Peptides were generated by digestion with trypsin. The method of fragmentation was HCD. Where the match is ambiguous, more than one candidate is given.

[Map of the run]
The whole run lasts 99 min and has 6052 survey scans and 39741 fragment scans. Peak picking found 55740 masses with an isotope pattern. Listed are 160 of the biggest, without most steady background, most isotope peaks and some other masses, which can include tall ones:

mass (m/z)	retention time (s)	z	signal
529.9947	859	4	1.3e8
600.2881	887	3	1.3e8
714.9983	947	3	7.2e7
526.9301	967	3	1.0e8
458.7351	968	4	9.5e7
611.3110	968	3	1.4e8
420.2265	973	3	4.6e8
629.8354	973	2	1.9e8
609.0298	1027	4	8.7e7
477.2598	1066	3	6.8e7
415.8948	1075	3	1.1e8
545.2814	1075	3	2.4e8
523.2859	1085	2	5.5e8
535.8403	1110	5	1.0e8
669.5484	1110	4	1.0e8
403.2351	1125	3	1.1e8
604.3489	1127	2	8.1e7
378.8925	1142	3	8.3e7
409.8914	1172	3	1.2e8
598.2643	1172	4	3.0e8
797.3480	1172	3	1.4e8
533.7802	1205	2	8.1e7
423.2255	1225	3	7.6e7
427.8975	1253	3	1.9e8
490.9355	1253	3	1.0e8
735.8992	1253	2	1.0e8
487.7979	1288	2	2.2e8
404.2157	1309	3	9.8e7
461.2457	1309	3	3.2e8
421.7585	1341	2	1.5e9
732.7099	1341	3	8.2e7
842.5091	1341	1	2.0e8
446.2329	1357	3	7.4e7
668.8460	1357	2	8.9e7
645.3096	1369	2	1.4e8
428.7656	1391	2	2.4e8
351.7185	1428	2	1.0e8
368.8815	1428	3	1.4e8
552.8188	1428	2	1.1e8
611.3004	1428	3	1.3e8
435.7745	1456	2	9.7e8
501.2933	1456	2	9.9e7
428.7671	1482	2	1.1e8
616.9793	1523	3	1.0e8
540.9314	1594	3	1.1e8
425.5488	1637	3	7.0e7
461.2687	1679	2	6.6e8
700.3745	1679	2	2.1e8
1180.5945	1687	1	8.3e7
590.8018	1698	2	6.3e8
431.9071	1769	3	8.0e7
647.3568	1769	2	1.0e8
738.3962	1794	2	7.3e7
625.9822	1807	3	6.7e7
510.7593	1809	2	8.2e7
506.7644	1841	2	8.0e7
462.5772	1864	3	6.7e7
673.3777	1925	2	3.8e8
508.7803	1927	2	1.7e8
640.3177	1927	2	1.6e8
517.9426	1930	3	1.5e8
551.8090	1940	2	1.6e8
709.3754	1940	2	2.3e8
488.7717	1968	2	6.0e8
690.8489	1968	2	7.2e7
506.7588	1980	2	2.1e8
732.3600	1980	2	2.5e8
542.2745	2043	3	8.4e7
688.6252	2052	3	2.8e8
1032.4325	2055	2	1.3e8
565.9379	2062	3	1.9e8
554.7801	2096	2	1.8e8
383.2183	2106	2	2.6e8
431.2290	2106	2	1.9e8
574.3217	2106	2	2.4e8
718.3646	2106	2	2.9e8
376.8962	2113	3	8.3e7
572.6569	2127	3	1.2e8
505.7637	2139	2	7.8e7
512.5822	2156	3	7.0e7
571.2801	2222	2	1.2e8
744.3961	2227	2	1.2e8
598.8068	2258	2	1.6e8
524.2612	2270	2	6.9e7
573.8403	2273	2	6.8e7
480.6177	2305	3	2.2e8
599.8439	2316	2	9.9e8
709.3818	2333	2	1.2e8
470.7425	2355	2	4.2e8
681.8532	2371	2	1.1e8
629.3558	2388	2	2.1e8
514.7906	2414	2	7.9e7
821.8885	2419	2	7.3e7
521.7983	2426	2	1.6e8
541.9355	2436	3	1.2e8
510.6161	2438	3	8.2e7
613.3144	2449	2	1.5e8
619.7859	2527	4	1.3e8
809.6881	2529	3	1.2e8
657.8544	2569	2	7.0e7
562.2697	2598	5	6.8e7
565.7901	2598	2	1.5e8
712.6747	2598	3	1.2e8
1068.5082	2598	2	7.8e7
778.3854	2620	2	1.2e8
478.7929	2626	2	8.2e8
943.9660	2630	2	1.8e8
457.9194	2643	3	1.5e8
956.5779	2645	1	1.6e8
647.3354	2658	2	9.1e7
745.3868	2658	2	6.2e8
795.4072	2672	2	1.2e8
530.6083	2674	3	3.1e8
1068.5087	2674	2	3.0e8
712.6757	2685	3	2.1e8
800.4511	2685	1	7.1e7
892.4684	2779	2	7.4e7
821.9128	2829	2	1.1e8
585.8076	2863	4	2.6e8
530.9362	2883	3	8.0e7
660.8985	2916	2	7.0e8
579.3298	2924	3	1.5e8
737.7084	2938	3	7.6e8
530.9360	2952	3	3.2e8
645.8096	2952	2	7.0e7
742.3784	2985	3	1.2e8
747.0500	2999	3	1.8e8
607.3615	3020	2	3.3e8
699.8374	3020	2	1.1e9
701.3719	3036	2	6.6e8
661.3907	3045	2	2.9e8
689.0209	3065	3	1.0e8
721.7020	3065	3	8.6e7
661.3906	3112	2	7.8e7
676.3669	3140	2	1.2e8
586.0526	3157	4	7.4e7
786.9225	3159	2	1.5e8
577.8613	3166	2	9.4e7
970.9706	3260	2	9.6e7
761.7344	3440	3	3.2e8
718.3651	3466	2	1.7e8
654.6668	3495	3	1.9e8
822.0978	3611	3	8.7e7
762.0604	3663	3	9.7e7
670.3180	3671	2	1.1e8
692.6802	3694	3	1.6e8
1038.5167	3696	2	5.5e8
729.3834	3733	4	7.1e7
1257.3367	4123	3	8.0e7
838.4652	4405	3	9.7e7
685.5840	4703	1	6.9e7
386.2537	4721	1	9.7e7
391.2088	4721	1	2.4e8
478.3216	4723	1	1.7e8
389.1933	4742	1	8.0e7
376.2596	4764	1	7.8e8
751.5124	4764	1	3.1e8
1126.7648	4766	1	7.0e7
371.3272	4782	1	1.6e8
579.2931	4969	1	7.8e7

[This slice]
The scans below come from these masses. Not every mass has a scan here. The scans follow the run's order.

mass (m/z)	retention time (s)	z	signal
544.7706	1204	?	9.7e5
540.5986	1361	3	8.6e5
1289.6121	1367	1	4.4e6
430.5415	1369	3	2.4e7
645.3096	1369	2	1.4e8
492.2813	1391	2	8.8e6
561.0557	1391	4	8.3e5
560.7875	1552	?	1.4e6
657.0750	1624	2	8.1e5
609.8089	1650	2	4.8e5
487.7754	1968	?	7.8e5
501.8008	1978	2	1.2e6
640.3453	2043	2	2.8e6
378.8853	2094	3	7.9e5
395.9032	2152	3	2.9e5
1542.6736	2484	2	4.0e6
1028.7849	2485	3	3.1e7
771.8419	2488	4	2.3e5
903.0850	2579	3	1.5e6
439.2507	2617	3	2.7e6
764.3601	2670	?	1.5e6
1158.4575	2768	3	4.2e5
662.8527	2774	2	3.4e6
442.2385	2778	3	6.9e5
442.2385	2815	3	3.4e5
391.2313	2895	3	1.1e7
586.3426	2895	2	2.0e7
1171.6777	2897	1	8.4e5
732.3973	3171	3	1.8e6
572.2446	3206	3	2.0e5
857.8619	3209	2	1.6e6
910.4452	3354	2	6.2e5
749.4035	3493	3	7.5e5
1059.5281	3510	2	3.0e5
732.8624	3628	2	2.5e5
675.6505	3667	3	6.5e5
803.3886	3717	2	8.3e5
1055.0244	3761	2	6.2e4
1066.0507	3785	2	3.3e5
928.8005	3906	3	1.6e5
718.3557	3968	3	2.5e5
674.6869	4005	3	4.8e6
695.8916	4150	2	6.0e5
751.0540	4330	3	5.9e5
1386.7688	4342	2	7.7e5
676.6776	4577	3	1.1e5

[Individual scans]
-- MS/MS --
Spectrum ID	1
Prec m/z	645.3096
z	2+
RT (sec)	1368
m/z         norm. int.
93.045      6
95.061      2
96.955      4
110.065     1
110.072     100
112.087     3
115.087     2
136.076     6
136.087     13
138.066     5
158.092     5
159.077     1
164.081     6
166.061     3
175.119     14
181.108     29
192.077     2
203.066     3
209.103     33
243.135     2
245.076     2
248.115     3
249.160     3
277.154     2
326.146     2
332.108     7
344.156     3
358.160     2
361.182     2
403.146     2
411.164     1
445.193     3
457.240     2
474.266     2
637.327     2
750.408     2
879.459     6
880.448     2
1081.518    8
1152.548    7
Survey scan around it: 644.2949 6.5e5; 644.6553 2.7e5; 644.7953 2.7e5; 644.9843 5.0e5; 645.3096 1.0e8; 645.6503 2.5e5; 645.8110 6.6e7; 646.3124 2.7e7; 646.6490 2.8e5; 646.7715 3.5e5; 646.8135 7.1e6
Peak identities:
175.119: y1 +R
361.182: y3 +GE
474.266: y4 +L
637.327: y5 +Y
750.408: y6 +L
879.459: y7 +E
1081.518: y9 +SD
1152.548: y10 +A
209.103: b2 +HA
411.164: b4 +SD
158.092: y1-NH3
344.156: y3-NH3
457.240: y4-NH3
181.108: a2
159.077: int(AS)
203.066: int(SD)
243.135: int(EL)
245.076: int(DE)
249.160: int(LY-CO)
277.154: int(LY)
332.108: int(SDE)
358.160: int(DEL)
403.146: int(ASDE)
445.193: int(SDEL)
110.072: imm. H
112.087: imm. R-NH3
136.076: imm. Y
Proposed sequence: HASDELYLGER
Match probability: 0.90
Next best: HASDEIYLGER (confidence 0.05)

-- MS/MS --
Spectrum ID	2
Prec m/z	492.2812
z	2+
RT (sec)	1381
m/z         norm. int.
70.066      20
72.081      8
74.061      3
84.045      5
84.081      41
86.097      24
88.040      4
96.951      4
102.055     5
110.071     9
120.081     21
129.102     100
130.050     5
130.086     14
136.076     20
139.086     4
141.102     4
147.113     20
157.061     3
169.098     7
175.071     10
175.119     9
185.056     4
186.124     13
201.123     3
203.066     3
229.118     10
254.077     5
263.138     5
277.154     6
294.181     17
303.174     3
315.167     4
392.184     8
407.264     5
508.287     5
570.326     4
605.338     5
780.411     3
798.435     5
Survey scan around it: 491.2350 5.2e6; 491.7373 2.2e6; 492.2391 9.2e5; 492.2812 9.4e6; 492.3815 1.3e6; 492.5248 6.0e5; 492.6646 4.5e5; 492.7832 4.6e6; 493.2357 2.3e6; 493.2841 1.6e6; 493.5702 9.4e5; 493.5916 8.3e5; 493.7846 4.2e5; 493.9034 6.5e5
Peak identities:
147.113: y1 +K
294.181: y2 +F
407.264: y3 +L
570.326: y4 +Y
798.435: y6 +EV
186.124: b2 +GK
315.167: b3 +E
129.102: y1-H2O
130.086: y1-NH3
277.154: y2-NH3
169.098: b2-NH3
392.184: int(EVY)
72.081: imm. V
84.045: imm. E-H2O
84.081: imm. K-NH3
86.097: imm. L/I
102.055: imm. E
120.081: imm. F
136.076: imm. Y
Proposed sequence: GKEVYLFK
Match probability: 0.99
Next best: none close

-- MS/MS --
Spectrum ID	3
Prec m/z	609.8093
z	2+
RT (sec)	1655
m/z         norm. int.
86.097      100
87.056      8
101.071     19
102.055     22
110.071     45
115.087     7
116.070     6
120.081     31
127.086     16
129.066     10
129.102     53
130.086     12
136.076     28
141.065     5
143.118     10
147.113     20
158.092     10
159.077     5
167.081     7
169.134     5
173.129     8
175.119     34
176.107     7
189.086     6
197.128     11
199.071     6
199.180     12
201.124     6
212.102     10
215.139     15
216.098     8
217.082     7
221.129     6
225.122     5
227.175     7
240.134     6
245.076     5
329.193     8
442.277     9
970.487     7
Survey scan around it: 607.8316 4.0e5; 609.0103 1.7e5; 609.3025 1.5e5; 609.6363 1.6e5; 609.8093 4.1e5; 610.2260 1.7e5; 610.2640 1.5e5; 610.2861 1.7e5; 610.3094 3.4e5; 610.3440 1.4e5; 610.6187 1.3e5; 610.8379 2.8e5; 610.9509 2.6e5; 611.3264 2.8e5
Peak identities:
175.119: y1 +R
329.193: y3 +PG
442.277: y4 +L
970.487: y9
158.092: y1-NH3
221.129: a2
86.097: imm. L/I
87.056: imm. N
120.081: imm. F
Proposed sequence: FTPNTTDLPGR
Match probability: 0.90
Next best: none close

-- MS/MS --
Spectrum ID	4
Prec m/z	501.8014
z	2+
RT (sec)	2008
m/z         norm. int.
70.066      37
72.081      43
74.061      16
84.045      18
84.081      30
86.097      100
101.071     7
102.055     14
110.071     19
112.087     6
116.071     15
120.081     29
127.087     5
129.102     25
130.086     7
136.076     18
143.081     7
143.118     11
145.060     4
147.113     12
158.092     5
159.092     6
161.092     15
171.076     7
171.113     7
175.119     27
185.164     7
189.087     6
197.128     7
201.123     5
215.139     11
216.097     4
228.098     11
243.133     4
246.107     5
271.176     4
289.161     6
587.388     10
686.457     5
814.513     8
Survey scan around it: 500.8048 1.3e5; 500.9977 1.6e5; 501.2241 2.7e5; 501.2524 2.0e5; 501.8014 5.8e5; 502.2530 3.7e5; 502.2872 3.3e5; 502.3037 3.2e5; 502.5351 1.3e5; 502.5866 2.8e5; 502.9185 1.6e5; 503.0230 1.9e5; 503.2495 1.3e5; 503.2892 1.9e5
Peak identities:
175.119: y1 +R
587.388: y5
686.457: y6 +V
814.513: y8 +GA
189.087: b2 +TS
246.107: b3 +G
158.092: y1-NH3
271.176: y2-NH3
171.076: b2-H2O
228.098: b3-H2O
74.061: a1
161.092: a2
143.118: int(AV-CO)
145.060: int(SG)
171.113: int(AV)
201.123: int(SL)
216.097: int(SGA)
72.081: imm. V
86.097: imm. L/I
112.087: imm. R-NH3
Proposed sequence: TSGAVSLVLR
Match probability: 0.99
Next best: none close

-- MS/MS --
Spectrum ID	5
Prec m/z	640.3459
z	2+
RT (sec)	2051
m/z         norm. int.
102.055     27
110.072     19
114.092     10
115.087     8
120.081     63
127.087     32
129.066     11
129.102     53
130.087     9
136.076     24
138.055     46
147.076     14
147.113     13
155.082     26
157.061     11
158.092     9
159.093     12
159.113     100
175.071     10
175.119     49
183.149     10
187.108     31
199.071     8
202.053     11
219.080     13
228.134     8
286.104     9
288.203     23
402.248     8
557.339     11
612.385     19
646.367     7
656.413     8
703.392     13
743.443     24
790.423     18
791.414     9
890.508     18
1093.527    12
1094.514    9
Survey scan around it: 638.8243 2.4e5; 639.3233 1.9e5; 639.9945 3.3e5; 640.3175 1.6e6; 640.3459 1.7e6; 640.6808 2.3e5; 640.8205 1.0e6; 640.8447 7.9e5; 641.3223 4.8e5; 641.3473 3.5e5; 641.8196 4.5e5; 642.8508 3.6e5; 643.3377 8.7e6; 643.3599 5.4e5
Peak identities:
175.119: y1 +R
557.339: y5
656.413: y6 +V
743.443: y7 +S
890.508: y8 +F
219.080: b2 +AM[+15.9949]
158.092: y1-NH3
155.082: b2-CH4SO
120.081: imm. F
Proposed sequence: AM[+15.9949]K[+43.0058]FSVSPVVR
Match probability: 0.90
Next best: none close

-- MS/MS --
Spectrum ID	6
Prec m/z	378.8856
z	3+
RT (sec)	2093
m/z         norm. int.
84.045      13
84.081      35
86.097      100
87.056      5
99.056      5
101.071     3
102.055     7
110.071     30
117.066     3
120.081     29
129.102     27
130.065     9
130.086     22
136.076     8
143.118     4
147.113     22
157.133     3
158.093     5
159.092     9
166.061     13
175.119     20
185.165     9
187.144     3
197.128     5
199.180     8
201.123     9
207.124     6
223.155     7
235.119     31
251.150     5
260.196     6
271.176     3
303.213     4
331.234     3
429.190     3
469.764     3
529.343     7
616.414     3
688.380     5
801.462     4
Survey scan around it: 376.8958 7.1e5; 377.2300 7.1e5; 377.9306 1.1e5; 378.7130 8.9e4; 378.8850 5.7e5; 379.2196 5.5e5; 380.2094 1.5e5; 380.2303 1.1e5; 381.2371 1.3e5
Peak identities:
147.113: y1 +K
260.196: y2 +L
331.234: y3 +A
688.380: y6 +GWN
801.462: y7 +I
469.764: y8 2+ +H
197.128: b2 +VP
129.102: y1-H2O
130.086: y1-NH3
207.124: int(PH-CO)
223.155: int(HI-CO)
235.119: int(PH)
251.150: int(HI)
429.190: int(GWNA)
84.081: imm. K-NH3
86.097: imm. L/I
87.056: imm. N
110.071: imm. H
159.092: imm. W
Proposed sequence: VPHIGWNALK
Match probability: 0.99
Next best: none close

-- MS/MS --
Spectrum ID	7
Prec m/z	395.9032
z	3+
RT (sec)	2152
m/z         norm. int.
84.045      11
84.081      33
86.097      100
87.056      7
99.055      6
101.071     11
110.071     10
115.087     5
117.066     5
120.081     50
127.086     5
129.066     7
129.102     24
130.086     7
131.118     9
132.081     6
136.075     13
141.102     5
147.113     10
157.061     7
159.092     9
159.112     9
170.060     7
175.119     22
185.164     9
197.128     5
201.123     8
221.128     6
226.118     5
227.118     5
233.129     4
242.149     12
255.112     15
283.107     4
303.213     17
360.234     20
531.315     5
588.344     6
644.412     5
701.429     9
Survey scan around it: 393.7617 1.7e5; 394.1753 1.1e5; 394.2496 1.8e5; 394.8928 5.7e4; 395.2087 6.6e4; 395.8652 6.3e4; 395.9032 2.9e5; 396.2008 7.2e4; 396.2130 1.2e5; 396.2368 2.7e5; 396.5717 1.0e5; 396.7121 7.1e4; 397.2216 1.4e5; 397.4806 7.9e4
Peak identities: -
Proposed sequence: no peptide assigned

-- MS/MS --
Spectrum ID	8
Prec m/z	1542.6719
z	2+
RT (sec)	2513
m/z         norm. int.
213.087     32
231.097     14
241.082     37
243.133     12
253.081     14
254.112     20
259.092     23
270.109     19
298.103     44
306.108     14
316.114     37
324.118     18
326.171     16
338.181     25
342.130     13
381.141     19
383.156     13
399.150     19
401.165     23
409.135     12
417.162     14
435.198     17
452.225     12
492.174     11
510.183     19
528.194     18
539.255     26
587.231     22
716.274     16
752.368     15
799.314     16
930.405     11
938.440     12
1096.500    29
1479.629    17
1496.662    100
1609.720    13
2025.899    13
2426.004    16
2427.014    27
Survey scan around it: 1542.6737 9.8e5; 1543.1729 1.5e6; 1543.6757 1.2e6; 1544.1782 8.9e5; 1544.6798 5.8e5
Peak identities:
338.181: y2 +YR
452.225: y3 +N
539.255: y4 +S
752.368: y6 +NV
938.440: y8 +GE
1096.500: y10 +GT
1496.662: y14
2025.899: y19
316.114: b3 +EGE
930.405: b9
435.198: y3-NH3
1479.629: y14-NH3
298.103: b3-H2O
528.194: b5-H2O
213.087: int(ET-H2O)
231.097: int(ET)
241.082: int(EE-H2O)
259.092: int(EE)
401.165: int(PSSE)
417.162: int(GEET)
587.231: int(PSSEGE)
Proposed sequence: EGEETLPSSEGEETLPSSEGTGENVSNYR
Match probability: 0.90
Next best: none close

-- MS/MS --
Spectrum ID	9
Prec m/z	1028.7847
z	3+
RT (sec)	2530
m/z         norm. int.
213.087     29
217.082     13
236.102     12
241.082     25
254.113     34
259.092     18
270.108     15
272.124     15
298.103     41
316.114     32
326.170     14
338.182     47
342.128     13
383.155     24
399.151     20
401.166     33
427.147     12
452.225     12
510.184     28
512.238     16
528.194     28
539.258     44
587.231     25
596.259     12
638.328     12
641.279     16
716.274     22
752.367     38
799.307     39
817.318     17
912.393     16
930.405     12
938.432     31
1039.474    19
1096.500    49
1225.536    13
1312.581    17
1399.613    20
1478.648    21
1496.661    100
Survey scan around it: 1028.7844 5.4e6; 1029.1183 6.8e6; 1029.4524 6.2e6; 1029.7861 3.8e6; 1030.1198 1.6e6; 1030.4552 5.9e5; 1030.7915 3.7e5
The same neutral mass as scan 8, at another charge and at about the same time. Shared peaks include that scan's b9, y2, y3, y4, y6, y8, y10 and y14.
Peak identities:
338.182: y2 +YR
452.225: y3 +N
539.258: y4 +S
638.328: y5 +V
752.367: y6 +N
938.432: y8 +GE
1039.474: y9 +T
1096.500: y10 +G
1225.536: y11 +E
1312.581: y12 +S
1399.613: y13 +S
1496.661: y14 +P
316.114: b3 +EGE
930.405: b9
1478.648: y14-H2O
298.103: b3-H2O
427.147: b4-H2O
528.194: b5-H2O
641.279: b6-H2O
912.393: b9-H2O
217.082: int(SE)
241.082: int(EE-H2O)
254.113: int(PSS-H2O)
259.092: int(EE)
272.124: int(PSS)
401.166: int(PSSE)
587.231: int(PSSEGE)
Proposed sequence: EGEETLPSSEGEETLPSSEGTGENVSNYR
Match probability: 0.99
Next best: none close

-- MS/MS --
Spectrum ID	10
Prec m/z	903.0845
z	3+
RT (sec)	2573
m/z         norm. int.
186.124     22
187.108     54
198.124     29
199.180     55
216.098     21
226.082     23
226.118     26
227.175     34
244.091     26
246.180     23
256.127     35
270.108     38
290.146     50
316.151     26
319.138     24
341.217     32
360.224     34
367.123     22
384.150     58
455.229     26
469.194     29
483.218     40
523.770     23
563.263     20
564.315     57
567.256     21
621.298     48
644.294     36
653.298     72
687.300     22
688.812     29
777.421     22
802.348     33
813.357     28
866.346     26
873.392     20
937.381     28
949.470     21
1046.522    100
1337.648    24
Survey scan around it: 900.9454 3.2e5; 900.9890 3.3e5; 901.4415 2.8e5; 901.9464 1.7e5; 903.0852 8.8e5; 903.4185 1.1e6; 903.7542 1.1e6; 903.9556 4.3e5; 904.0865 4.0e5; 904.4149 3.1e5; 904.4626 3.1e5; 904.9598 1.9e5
Peak identities: -
Proposed sequence: not identified

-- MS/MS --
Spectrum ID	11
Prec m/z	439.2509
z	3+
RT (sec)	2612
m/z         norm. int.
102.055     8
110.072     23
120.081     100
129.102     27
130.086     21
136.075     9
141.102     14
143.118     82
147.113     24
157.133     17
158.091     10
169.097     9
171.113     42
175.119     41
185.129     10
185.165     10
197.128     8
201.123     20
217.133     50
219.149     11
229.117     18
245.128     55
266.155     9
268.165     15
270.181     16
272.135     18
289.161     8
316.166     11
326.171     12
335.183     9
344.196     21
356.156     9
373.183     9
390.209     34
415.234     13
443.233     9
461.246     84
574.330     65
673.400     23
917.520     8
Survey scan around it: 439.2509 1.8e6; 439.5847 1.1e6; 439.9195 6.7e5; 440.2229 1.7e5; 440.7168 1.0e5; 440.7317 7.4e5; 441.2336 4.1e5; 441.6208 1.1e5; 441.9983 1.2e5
Peak identities:
175.119: y1 +R
289.161: y2 +N
390.209: y3 +T
461.246: y4 +A
574.330: y5 +I
673.400: y6 +V
917.520: y8 +PF
171.113: b2 +AV
270.181: b3 +V
158.091: y1-NH3
272.135: y2-NH3
373.183: y3-NH3
443.233: y4-H2O
143.118: a2
157.133: int(IA-CO)
185.129: int(IA)
201.123: int(VE-CO)
217.133: int(PF-CO)
229.117: int(VE)
245.128: int(PF)
326.171: int(VEP)
344.196: int(PFV)
102.055: imm. E
120.081: imm. F
Proposed sequence: AVVEPFVIATNR
Match probability: 0.99
Next best: none close

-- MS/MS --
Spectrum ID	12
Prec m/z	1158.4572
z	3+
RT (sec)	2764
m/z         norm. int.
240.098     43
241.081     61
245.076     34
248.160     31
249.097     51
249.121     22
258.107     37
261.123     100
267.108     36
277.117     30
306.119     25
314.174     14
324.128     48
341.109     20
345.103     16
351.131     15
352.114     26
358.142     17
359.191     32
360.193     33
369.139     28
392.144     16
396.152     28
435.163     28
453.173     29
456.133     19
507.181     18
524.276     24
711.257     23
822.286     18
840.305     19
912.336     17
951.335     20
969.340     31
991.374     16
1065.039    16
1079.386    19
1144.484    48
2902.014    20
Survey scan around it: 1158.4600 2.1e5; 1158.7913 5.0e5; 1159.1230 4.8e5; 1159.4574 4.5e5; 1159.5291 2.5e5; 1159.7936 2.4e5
Peak identities:
248.160: y2 +TK
524.276: y4 +FE
1144.484: y9
324.128: b2 +[+57.0215]-EH
453.173: b3 +E
711.257: b5 +EE
840.305: b6 +E
969.340: b7 +E
359.191: y3-H2O
306.119: b2-H2O
435.163: b3-H2O
822.286: b6-H2O
951.335: b7-H2O
1079.386: b8-H2O
345.103: int(DND)
360.193: int(PYV)
392.144: int(FED)
396.152: int(HEE)
Proposed sequence: [+57.0215]-EHEEEEEQEQEEDENPYVFEDNDFETK
Match probability: 0.30
Next best: none close

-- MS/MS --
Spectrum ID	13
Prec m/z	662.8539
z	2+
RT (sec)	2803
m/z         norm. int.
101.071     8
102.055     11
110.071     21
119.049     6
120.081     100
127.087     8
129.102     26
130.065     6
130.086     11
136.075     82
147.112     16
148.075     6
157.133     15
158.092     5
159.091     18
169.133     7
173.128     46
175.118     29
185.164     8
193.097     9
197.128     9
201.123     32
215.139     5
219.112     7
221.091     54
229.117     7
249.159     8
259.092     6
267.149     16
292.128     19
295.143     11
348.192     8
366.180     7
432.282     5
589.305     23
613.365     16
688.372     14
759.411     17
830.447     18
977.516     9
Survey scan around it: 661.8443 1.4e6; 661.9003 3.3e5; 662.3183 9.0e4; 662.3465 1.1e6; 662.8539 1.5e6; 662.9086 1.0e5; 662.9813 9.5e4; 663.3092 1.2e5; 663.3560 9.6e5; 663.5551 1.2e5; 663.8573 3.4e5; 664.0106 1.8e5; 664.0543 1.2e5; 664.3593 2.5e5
Peak identities:
175.118: y1 +R
589.305: y6
688.372: y7 +V
759.411: y8 +A
830.447: y9 +A
977.516: y10 +F
201.123: b2 +SI
348.192: b3 +F
158.092: y1-NH3
173.128: a2
219.112: int(FA)
267.149: int(FF-CO)
295.143: int(FF)
366.180: int(FFA)
101.071: imm. Q
120.081: imm. F
Proposed sequence: SIFFAAVGTAGQR
Match probability: 0.99
Next best: none close

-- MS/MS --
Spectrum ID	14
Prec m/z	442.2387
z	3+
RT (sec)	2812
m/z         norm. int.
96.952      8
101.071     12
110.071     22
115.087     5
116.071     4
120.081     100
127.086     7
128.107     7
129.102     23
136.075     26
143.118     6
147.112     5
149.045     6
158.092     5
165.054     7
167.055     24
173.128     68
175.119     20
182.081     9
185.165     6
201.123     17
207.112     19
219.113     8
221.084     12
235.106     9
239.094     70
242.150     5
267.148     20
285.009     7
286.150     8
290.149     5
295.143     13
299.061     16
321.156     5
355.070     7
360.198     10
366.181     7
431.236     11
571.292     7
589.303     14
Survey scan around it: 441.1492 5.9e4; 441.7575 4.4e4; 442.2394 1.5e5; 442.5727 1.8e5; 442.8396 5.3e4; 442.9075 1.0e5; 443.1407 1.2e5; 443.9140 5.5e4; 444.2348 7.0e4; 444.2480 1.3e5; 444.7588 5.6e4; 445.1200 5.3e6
The same neutral mass as scan 13, in a different charge state and at about the same time. The peaks in common include scan 13's b2, y1 and y6.
Peak identities:
175.119: y1 +R
360.198: y3 +GQ
431.236: y4 +A
589.303: y6 +GT
201.123: b2 +SI
158.092: y1-NH3
286.150: y2-NH3
571.292: y6-H2O
173.128: a2
219.113: int(FA)
242.150: int(AAV)
267.148: int(FF-CO)
290.149: int(FAA)
295.143: int(FF)
366.181: int(FFA)
101.071: imm. Q
120.081: imm. F
Proposed sequence: SIFFAAVGTAGQR
Match probability: 0.90
Next best: none close

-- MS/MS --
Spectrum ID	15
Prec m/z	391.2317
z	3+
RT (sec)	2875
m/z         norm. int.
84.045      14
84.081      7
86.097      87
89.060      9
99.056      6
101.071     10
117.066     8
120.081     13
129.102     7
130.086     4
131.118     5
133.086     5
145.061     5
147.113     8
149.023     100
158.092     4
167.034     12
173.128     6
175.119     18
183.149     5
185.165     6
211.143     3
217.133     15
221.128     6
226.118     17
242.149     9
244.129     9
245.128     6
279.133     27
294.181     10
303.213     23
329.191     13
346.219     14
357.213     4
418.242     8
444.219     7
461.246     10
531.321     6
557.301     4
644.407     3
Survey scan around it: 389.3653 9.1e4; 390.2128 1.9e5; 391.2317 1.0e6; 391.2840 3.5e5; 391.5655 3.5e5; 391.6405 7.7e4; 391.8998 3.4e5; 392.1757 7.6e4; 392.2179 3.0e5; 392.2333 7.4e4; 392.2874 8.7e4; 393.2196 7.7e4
Peak identities:
147.113: y1 +K
303.213: y2 +R
418.242: y3 +D
242.149: b2 +QL
129.102: y1-H2O
130.086: y1-NH3
557.301: y5-NH3
101.071: a1
357.213: int(LDK)
84.045: imm. Q-NH3
84.081: imm. K-NH3
86.097: imm. L/I
Proposed sequence: QLDKLGVDRK
Match probability: 0.90
Next best: none close

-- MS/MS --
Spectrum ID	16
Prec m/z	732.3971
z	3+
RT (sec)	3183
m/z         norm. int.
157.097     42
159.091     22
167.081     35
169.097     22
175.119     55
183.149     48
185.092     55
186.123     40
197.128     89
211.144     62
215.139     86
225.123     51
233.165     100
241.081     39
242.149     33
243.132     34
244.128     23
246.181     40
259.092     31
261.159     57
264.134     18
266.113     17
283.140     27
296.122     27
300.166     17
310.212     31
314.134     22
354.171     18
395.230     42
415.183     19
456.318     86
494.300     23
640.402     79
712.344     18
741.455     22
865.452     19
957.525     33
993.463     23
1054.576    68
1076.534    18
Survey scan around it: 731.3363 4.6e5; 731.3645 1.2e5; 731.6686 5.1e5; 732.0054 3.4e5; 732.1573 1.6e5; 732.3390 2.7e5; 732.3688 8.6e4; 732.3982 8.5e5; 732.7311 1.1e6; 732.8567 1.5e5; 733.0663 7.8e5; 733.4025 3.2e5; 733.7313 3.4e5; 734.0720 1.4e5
Peak identities:
246.181: y2 +VK
456.318: y4 +PL
640.402: y6 +PS
741.455: y7 +T
957.525: y9 +SE
1054.576: y10 +P
261.159: b2 +IF
865.452: b7
233.165: a2
296.122: int(PSE-H2O)
310.212: int(PLV)
314.134: int(PSE)
395.230: int(PSPL)
415.183: int(PSET)
494.300: int(PSPLV)
Proposed sequence: IFFANK[+57.0215]SYLPSETPSPLVK
Match probability: 0.35
Next best: none close

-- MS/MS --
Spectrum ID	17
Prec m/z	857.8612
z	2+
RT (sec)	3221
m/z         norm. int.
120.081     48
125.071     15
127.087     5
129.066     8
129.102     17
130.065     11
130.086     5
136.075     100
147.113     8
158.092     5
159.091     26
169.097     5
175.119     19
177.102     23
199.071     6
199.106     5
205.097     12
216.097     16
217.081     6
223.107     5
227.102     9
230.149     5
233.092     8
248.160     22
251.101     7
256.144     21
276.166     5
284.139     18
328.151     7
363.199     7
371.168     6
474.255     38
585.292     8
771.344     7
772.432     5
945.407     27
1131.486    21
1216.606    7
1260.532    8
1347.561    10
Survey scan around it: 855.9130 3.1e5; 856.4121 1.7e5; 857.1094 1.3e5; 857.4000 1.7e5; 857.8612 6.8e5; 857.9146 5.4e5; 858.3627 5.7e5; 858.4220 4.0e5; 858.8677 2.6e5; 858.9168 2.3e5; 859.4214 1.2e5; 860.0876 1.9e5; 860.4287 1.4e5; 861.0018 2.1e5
Peak identities:
175.119: y1 +R
276.166: y2 +T
363.199: y3 +S
771.344: y6 +C[+57.0215]TF
945.407: y8 +SS
1131.486: y9 +W
1260.532: y10 +E
1347.561: y11 +S
205.097: b2 +GF
158.092: y1-NH3
177.102: a2
199.071: int(SE-H2O)
217.081: int(SE)
223.107: int(YS-CO)
233.092: int(YS-H2O)
251.101: int(YS)
120.081: imm. F
136.075: imm. Y
159.091: imm. W
Proposed sequence: GFYSEWSSC[+57.0215]TFSTR
Match probability: 0.99
Next best: none close

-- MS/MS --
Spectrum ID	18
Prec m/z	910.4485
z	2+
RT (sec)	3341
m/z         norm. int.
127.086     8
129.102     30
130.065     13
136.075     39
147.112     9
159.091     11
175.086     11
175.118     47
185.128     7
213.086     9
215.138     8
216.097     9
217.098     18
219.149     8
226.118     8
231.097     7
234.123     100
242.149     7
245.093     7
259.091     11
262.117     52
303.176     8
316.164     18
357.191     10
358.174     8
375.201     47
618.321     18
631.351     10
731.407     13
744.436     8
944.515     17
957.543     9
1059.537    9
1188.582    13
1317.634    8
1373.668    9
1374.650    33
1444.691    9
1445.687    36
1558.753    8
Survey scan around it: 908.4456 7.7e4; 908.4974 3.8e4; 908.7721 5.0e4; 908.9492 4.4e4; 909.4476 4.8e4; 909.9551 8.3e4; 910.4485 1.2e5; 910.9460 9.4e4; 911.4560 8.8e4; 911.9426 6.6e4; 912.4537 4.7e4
Peak identities:
175.118: y1 +R
618.321: y5
731.407: y6 +I
944.515: y8 +NV
1059.537: y9 +D
1188.582: y10 +E
1317.634: y11 +E
1374.650: y12 +G
1445.687: y13 +A
1558.753: y14 +L
262.117: b2 +NF
375.201: b3 +L
245.093: b2-NH3
357.191: b3-H2O
358.174: b3-NH3
234.123: a2
185.128: int(LA)
216.097: int(SQ)
231.097: int(EE-CO)
242.149: int(LAG)
259.091: int(EE)
Proposed sequence: NFLAGEEDNVISQVER
Match probability: 0.99
Next best: none close

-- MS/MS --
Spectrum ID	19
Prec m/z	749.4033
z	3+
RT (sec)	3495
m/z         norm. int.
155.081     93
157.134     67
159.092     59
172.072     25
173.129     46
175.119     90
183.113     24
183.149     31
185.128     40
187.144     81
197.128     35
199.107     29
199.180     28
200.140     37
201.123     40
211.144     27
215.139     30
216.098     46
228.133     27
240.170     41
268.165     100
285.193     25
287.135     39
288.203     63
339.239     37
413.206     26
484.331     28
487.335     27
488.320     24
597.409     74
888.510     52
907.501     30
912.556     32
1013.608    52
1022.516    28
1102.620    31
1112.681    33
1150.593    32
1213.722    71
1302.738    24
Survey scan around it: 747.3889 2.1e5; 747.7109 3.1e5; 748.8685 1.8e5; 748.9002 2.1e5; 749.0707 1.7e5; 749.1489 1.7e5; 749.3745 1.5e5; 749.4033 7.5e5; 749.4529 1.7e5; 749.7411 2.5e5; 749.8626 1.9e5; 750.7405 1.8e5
Peak identities:
487.335: y4
907.501: y8
1022.516: y9 +D
1150.593: y10 +Q
185.128: b2 +AL
200.140: y3-NH3 2+
268.165: b3-H2O
157.134: a2
287.135: int(TNA)
Proposed sequence: ALTNAIGNLNIQDAYADALRK via the M+1 peak
Match probability: 0.85
Next best: none close

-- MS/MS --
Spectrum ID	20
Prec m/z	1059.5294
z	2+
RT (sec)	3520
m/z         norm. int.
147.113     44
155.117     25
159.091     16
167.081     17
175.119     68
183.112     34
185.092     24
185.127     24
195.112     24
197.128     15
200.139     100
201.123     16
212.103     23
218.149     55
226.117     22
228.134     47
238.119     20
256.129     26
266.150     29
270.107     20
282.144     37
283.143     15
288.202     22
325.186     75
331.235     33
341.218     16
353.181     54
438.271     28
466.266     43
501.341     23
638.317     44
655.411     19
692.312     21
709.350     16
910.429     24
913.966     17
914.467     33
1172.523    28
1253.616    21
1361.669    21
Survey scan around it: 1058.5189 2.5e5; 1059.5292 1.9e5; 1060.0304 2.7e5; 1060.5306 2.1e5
Peak identities:
147.113: y1 +K
218.149: y2 +A
331.235: y3 +L
501.341: y5 +GL
1253.616: y12
228.134: b2 +NL
325.186: b3 +P
201.123: y2-NH3
655.411: y7-CH4SO
1361.669: y14-CH4SO
200.139: a2
238.119: int(PSA-H2O)
256.129: int(PSA)
282.144: int(PPS)
353.181: int(PPSA)
466.266: int(PPSAL)
Proposed sequence: NLPPSALGDASNFDAM[+15.9949]GLLAK
Match probability: 0.85
Next best: none close

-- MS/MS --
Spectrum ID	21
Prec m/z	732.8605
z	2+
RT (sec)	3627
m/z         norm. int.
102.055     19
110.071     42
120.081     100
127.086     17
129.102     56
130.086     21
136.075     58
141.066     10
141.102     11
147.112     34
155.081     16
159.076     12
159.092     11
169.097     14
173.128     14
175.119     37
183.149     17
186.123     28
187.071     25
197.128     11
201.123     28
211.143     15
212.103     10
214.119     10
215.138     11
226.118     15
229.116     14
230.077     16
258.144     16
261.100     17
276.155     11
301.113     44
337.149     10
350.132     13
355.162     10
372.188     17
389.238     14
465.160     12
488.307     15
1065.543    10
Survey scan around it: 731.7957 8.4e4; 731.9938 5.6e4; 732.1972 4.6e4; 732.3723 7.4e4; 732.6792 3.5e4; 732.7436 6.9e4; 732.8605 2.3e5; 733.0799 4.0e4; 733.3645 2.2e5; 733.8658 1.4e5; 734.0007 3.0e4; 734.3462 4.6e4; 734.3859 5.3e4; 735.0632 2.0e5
Peak identities:
147.112: y1 +K
276.155: y2 +E
389.238: y3 +L
488.307: y4 +V
1065.543: y9
187.071: b2 +AD
301.113: b3 +N
129.102: y1-H2O
130.086: y1-NH3
258.144: y2-H2O
159.076: a2
350.132: int(DSF)
465.160: int(DSFD)
102.055: imm. E
120.081: imm. F
Proposed sequence: ADNVLDSFDVLEK
Match probability: 0.90
Next best: none close

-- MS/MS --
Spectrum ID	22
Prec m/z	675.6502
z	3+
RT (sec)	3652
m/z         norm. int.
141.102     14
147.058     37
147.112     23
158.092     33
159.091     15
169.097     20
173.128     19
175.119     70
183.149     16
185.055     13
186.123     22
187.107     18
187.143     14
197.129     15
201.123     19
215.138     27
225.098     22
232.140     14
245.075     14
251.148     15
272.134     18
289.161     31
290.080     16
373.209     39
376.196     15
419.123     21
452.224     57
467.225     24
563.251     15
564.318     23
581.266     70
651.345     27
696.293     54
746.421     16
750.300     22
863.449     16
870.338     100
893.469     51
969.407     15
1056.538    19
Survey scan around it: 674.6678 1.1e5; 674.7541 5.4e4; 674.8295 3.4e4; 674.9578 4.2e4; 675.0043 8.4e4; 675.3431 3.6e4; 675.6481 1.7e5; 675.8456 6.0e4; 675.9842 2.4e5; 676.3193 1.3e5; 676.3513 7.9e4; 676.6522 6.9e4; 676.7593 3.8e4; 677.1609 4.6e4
Peak identities:
175.119: y1 +R
232.140: y2 +G
289.161: y3 +G
452.224: y4 +Y
581.266: y5 +E
870.338: y7 +C[+57.0215]E
969.407: y8 +V
564.318: b5
651.345: b6 +S
893.469: b8 +LE
1056.538: b9 +Y
158.092: y1-NH3
272.134: y3-NH3
563.251: y5-H2O
746.421: b7-H2O
187.107: a2
173.128: int(SL-CO)
201.123: int(SL)
225.098: int(HS)
251.148: int(IH)
290.080: int(C[+57.0215]E)
419.123: int(C[+57.0215]EE)
467.225: int(HSLE)
Proposed sequence: VDVIHSLEYVC[+57.0215]EEYGGR
Match probability: 0.99
Next best: none close

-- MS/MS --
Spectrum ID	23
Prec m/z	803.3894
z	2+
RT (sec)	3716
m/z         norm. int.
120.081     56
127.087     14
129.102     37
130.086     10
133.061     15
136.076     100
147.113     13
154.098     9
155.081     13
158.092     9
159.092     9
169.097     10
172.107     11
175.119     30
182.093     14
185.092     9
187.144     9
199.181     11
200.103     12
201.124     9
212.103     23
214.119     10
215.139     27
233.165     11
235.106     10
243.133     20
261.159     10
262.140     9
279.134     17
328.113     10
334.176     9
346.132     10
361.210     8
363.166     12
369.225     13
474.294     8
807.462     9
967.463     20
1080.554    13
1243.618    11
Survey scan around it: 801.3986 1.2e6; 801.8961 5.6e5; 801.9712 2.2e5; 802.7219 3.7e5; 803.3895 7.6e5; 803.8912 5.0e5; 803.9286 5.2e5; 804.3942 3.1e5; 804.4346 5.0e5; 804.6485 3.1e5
Peak identities:
175.119: y1 +R
967.463: y8
1080.554: y9 +L
1243.618: y10 +Y
200.103: b2 +QA
363.166: b3 +Y
158.092: y1-NH3
182.093: b2-H2O
172.107: a2
201.124: int(LS)
233.165: int(FL-CO)
235.106: int(AY)
261.159: int(FL)
120.081: imm. F
136.076: imm. Y
Proposed sequence: QAYYLSMEFLQGR
Match probability: 0.90
Next best: none close

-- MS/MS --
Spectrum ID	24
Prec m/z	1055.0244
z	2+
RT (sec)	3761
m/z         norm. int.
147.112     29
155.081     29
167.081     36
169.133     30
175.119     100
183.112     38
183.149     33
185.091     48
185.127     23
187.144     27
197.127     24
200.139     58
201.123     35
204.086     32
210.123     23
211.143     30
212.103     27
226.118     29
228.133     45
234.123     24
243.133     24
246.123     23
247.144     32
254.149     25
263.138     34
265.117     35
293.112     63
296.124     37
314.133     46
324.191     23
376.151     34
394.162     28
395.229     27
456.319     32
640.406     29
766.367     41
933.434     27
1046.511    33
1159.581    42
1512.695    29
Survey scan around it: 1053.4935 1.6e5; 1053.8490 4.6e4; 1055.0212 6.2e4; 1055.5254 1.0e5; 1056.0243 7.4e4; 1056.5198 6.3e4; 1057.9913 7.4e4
Peak identities:
175.119: y1 +R
766.367: y6
228.133: b2 +QV
210.123: b2-H2O
324.191: b3-NH3
395.229: b4-NH3
200.139: a2
1046.511: precursor-NH3 2+
Proposed sequence: QVIASVTEATLDDYEEGLR
Match probability: 0.40
Next best: none close

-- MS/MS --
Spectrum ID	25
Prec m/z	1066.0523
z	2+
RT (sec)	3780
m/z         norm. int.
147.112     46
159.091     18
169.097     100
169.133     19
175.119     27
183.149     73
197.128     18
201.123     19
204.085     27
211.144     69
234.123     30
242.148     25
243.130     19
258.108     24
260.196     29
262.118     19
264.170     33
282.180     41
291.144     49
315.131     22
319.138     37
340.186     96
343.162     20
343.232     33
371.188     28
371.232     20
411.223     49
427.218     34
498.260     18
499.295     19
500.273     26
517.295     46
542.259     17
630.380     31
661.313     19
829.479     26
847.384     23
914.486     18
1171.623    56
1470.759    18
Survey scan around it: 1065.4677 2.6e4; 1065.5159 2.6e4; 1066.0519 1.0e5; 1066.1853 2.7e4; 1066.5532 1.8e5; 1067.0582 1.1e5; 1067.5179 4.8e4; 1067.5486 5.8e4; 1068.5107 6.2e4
Peak identities:
147.112: y1 +K
260.196: y2 +I
517.295: y4 +QE
630.380: y5 +I
829.479: y7 +AQ
1171.623: y11
1470.759: y14 +ADI
169.097: b2 +AP
282.180: b3 +L
411.223: b4 +E
498.260: b5 +S
661.313: b6 +Y
847.384: b8 +AD
371.232: y3-H2O
500.273: y4-NH3
264.170: b3-H2O
183.149: int(PL-CO)
211.144: int(PL)
242.148: int(QI)
258.108: int(QE)
315.131: int(DAQ)
340.186: int(PLE)
343.162: int(DIGG)
371.188: int(IQE)
427.218: int(PLES)
Proposed sequence: APLESYADIGGLDAQIQEIK
Match probability: 0.99
Next best: none close

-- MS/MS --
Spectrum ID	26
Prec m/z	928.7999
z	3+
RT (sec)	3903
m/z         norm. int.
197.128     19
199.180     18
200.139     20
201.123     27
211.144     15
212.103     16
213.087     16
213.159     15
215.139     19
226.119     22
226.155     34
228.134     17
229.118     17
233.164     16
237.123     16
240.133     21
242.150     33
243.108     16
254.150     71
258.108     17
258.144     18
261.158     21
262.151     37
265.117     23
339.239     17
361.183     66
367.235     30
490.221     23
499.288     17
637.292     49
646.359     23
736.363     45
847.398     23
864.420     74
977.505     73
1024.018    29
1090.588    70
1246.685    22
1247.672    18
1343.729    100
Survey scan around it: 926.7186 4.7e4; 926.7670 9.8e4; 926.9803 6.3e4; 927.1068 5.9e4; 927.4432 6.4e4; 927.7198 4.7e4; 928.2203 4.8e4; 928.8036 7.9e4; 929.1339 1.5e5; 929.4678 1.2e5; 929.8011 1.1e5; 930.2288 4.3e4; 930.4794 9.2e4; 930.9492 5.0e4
Peak identities:
361.183: y3 +GER
490.221: y4 +E
637.292: y5 +F
736.363: y6 +V
864.420: y7 +Q
977.505: y8 +I
1090.588: y9 +L
1246.685: y11 +GV
1343.729: y12 +P
258.144: b2 +KE
499.288: b4 +QI
646.359: b5 +F
847.398: y7-NH3
240.133: b2-H2O
200.139: int(QV-CO)
213.159: int(VL)
226.119: int(QP)
228.134: int(QV)
233.164: int(IF-CO)
237.123: int(TY-CO)
242.150: int(QI)
243.108: int(NQ)
254.150: int(PGV)
258.108: int(EQ)
261.158: int(IF)
265.117: int(TY)
367.235: int(PGVL)
Proposed sequence: KEQIFSTYSDNQPGVLIQVFEGER
Match probability: 0.99
Next best: none close

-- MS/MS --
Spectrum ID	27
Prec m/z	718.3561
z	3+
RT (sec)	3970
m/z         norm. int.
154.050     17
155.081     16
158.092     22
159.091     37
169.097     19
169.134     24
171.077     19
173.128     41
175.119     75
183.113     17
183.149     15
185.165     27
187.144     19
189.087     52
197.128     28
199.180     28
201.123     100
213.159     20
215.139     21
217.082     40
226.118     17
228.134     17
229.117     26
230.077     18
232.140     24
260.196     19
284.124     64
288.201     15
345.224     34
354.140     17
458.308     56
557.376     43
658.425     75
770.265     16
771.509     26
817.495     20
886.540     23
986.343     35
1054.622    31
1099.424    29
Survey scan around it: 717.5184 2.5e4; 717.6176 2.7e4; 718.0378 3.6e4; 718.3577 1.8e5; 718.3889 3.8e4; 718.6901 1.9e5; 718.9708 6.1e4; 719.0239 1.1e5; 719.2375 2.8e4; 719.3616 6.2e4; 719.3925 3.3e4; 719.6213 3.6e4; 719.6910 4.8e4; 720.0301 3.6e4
Peak identities:
175.119: y1 +R
232.140: y2 +G
345.224: y3 +L
458.308: y4 +L
557.376: y5 +V
658.425: y6 +T
771.509: y7 +I
886.540: y8 +D
1054.622: y10 +PA
217.082: b2 +SE
986.343: b8
1099.424: b9 +L
158.092: y1-NH3
189.087: a2
169.097: int(PA)
173.128: int(TV-CO)
183.113: int(TV-H2O)
185.165: int(VL-CO)
187.144: int(IT-CO)
197.128: int(IT-H2O)
201.123: int(TV)
213.159: int(VL)
215.139: int(IT)
229.117: int(DI)
284.124: int(PAD)
354.140: int(SHE)
159.091: imm. W
Proposed sequence: SEDWDSHELPADITVLLGR
Match probability: 0.99
Next best: none close

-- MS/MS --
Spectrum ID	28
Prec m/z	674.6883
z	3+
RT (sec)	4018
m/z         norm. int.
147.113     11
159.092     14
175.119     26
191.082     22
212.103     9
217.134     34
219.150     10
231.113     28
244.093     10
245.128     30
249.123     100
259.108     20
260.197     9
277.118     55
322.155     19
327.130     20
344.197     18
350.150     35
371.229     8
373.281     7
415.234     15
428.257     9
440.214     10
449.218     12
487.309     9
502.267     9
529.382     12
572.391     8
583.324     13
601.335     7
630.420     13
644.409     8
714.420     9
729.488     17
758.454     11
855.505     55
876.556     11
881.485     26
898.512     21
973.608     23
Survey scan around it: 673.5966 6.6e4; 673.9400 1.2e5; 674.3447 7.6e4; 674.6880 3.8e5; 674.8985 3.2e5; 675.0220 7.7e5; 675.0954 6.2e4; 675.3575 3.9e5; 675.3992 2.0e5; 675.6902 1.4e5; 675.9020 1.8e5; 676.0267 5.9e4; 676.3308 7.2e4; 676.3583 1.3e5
Peak identities: -
Proposed sequence: no peptide assigned

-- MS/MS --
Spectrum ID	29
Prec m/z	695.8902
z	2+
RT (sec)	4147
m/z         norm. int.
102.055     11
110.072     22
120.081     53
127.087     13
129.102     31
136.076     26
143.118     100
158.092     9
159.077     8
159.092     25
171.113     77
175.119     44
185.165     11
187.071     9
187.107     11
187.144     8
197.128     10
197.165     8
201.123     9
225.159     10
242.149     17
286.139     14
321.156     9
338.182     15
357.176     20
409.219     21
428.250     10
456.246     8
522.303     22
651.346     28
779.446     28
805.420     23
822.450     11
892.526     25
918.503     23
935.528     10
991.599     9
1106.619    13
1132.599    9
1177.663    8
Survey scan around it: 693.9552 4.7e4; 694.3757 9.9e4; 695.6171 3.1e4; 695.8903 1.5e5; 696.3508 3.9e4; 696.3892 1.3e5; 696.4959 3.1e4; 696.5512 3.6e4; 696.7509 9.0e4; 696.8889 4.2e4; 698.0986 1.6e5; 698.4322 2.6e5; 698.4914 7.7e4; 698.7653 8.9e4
Peak identities:
175.119: y1 +R
338.182: y2 +Y
409.219: y3 +A
522.303: y4 +L
651.346: y5 +E
822.450: y6 +K[+43.0058]
935.528: y7 +I
171.113: b2 +GL
242.149: b3 +A
357.176: b4 +D
456.246: b5 +V
158.092: y1-NH3
321.156: y2-NH3
805.420: y6-NH3
918.503: y7-NH3
1132.599: y9-NH3
143.118: a2
428.250: a5
159.077: int(AD-CO)
187.071: int(AD)
286.139: int(ADV)
102.055: imm. E
136.076: imm. Y
Proposed sequence: GLADVIK[+43.0058]ELAYR
Match probability: 0.90
Next best: none close

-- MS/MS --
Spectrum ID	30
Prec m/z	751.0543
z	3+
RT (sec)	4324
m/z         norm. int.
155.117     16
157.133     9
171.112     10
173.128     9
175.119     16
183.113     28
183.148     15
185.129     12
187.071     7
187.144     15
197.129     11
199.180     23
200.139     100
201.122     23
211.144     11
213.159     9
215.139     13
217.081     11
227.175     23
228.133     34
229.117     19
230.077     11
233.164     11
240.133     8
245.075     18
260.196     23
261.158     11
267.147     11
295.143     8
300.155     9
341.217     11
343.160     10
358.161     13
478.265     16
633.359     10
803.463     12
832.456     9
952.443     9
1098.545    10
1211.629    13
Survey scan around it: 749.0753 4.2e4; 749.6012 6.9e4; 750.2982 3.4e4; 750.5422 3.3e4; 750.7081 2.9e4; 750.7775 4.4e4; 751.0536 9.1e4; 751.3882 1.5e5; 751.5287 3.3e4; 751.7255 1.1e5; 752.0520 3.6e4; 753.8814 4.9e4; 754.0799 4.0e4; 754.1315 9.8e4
Peak identities:
260.196: y2 +LK
1098.545: y10
1211.629: y11 +L
228.133: b2 +NL
341.217: b3 +I
200.139: a2
300.155: int(LGE)
343.160: int(LDN)
358.161: int(IDE)
Proposed sequence: NLIDELDNILGEDHATLDLK
Match probability: 0.90
Next best: none close

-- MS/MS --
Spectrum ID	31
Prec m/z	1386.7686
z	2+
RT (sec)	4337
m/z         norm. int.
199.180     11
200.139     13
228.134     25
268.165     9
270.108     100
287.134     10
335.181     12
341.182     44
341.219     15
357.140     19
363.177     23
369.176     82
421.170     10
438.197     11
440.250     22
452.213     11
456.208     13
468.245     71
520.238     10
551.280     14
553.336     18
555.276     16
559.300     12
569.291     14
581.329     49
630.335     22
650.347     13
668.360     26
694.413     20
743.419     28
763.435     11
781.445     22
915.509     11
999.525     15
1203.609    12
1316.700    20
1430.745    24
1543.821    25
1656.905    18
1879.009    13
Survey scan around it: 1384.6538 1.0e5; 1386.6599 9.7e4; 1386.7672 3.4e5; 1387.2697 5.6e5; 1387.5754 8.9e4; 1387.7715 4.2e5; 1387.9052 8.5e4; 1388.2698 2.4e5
Peak identities:
1879.009: y19
569.291: b6
668.360: b7 +V
781.445: b8 +I
452.213: b5-H2O
551.280: b6-H2O
650.347: b7-H2O
763.435: b8-H2O
Proposed sequence: LSPGDVVIIPAGHPVAITASSNLNLLGF
Match probability: 0.60
Next best: none close

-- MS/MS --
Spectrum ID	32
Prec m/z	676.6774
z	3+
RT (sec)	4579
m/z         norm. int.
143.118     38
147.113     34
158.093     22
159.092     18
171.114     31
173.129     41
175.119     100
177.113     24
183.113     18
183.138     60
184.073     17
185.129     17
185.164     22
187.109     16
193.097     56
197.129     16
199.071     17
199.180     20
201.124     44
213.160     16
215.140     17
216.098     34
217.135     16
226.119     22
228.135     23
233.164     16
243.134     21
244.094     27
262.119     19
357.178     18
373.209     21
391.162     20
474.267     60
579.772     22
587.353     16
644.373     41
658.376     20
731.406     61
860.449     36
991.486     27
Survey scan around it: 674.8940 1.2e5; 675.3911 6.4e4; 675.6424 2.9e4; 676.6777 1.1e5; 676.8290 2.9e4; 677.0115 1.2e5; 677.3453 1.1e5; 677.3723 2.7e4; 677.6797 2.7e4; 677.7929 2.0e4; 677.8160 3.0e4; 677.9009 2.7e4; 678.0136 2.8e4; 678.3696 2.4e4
Peak identities:
175.119: y1 +R
474.267: y4 +GLE
587.353: y5 +L
644.373: y6 +G
731.406: y7 +S
860.449: y8 +E
991.486: y9 +M
158.093: y1-NH3
193.097: a2
228.135: int(GLG)
357.178: int(NEL)
391.162: int(FNE)
Proposed sequence: GYFNELISLMESGLGLER
Match probability: 0.90
Next best: none close

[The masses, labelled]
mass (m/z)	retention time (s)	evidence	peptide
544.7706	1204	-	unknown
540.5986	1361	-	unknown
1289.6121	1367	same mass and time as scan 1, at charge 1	HASDELYLGER
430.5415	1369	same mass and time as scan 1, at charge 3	HASDELYLGER
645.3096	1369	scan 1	HASDELYLGER
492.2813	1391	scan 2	GKEVYLFK
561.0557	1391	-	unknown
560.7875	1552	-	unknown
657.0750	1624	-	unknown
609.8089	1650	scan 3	FTPNTTDLPGR
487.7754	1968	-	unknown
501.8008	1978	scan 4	TSGAVSLVLR
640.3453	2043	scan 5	AM[+15.9949]K[+43.0058]FSVSPVVR
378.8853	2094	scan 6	VPHIGWNALK
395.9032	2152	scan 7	unknown
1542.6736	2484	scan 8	EGEETLPSSEGEETLPSSEGTGENVSNYR
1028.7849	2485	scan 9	EGEETLPSSEGEETLPSSEGTGENVSNYR
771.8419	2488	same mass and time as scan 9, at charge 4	EGEETLPSSEGEETLPSSEGTGENVSNYR
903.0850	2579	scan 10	unknown
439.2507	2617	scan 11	AVVEPFVIATNR
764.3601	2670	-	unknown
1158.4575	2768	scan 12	[+57.0215]-EHEEEEEQEQEEDENPYVFEDNDFETK (only a guess)
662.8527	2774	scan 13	SIFFAAVGTAGQR
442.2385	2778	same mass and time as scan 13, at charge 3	SIFFAAVGTAGQR
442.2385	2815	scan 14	SIFFAAVGTAGQR
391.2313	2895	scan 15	QLDKLGVDRK
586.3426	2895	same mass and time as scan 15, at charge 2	QLDKLGVDRK
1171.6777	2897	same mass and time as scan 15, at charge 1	QLDKLGVDRK
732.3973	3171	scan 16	IFFANK[+57.0215]SYLPSETPSPLVK (only a guess)
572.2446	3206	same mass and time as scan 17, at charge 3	GFYSEWSSC[+57.0215]TFSTR
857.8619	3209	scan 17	GFYSEWSSC[+57.0215]TFSTR
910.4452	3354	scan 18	NFLAGEEDNVISQVER
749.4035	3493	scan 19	ALTNAIGNLNIQDAYADALRK via the M+1 peak
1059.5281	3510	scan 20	NLPPSALGDASNFDAM[+15.9949]GLLAK
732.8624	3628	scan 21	ADNVLDSFDVLEK
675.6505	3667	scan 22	VDVIHSLEYVC[+57.0215]EEYGGR
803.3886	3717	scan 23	QAYYLSMEFLQGR
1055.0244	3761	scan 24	QVIASVTEATLDDYEEGLR (only a guess)
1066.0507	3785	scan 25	APLESYADIGGLDAQIQEIK
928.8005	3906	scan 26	KEQIFSTYSDNQPGVLIQVFEGER
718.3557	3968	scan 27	SEDWDSHELPADITVLLGR
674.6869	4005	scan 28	unknown
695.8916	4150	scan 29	GLADVIK[+43.0058]ELAYR
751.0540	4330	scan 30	NLIDELDNILGEDHATLDLK
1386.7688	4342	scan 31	LSPGDVVIIPAGHPVAITASSNLNLLGF (uncertain)
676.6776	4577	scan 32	GYFNELISLMESGLGLER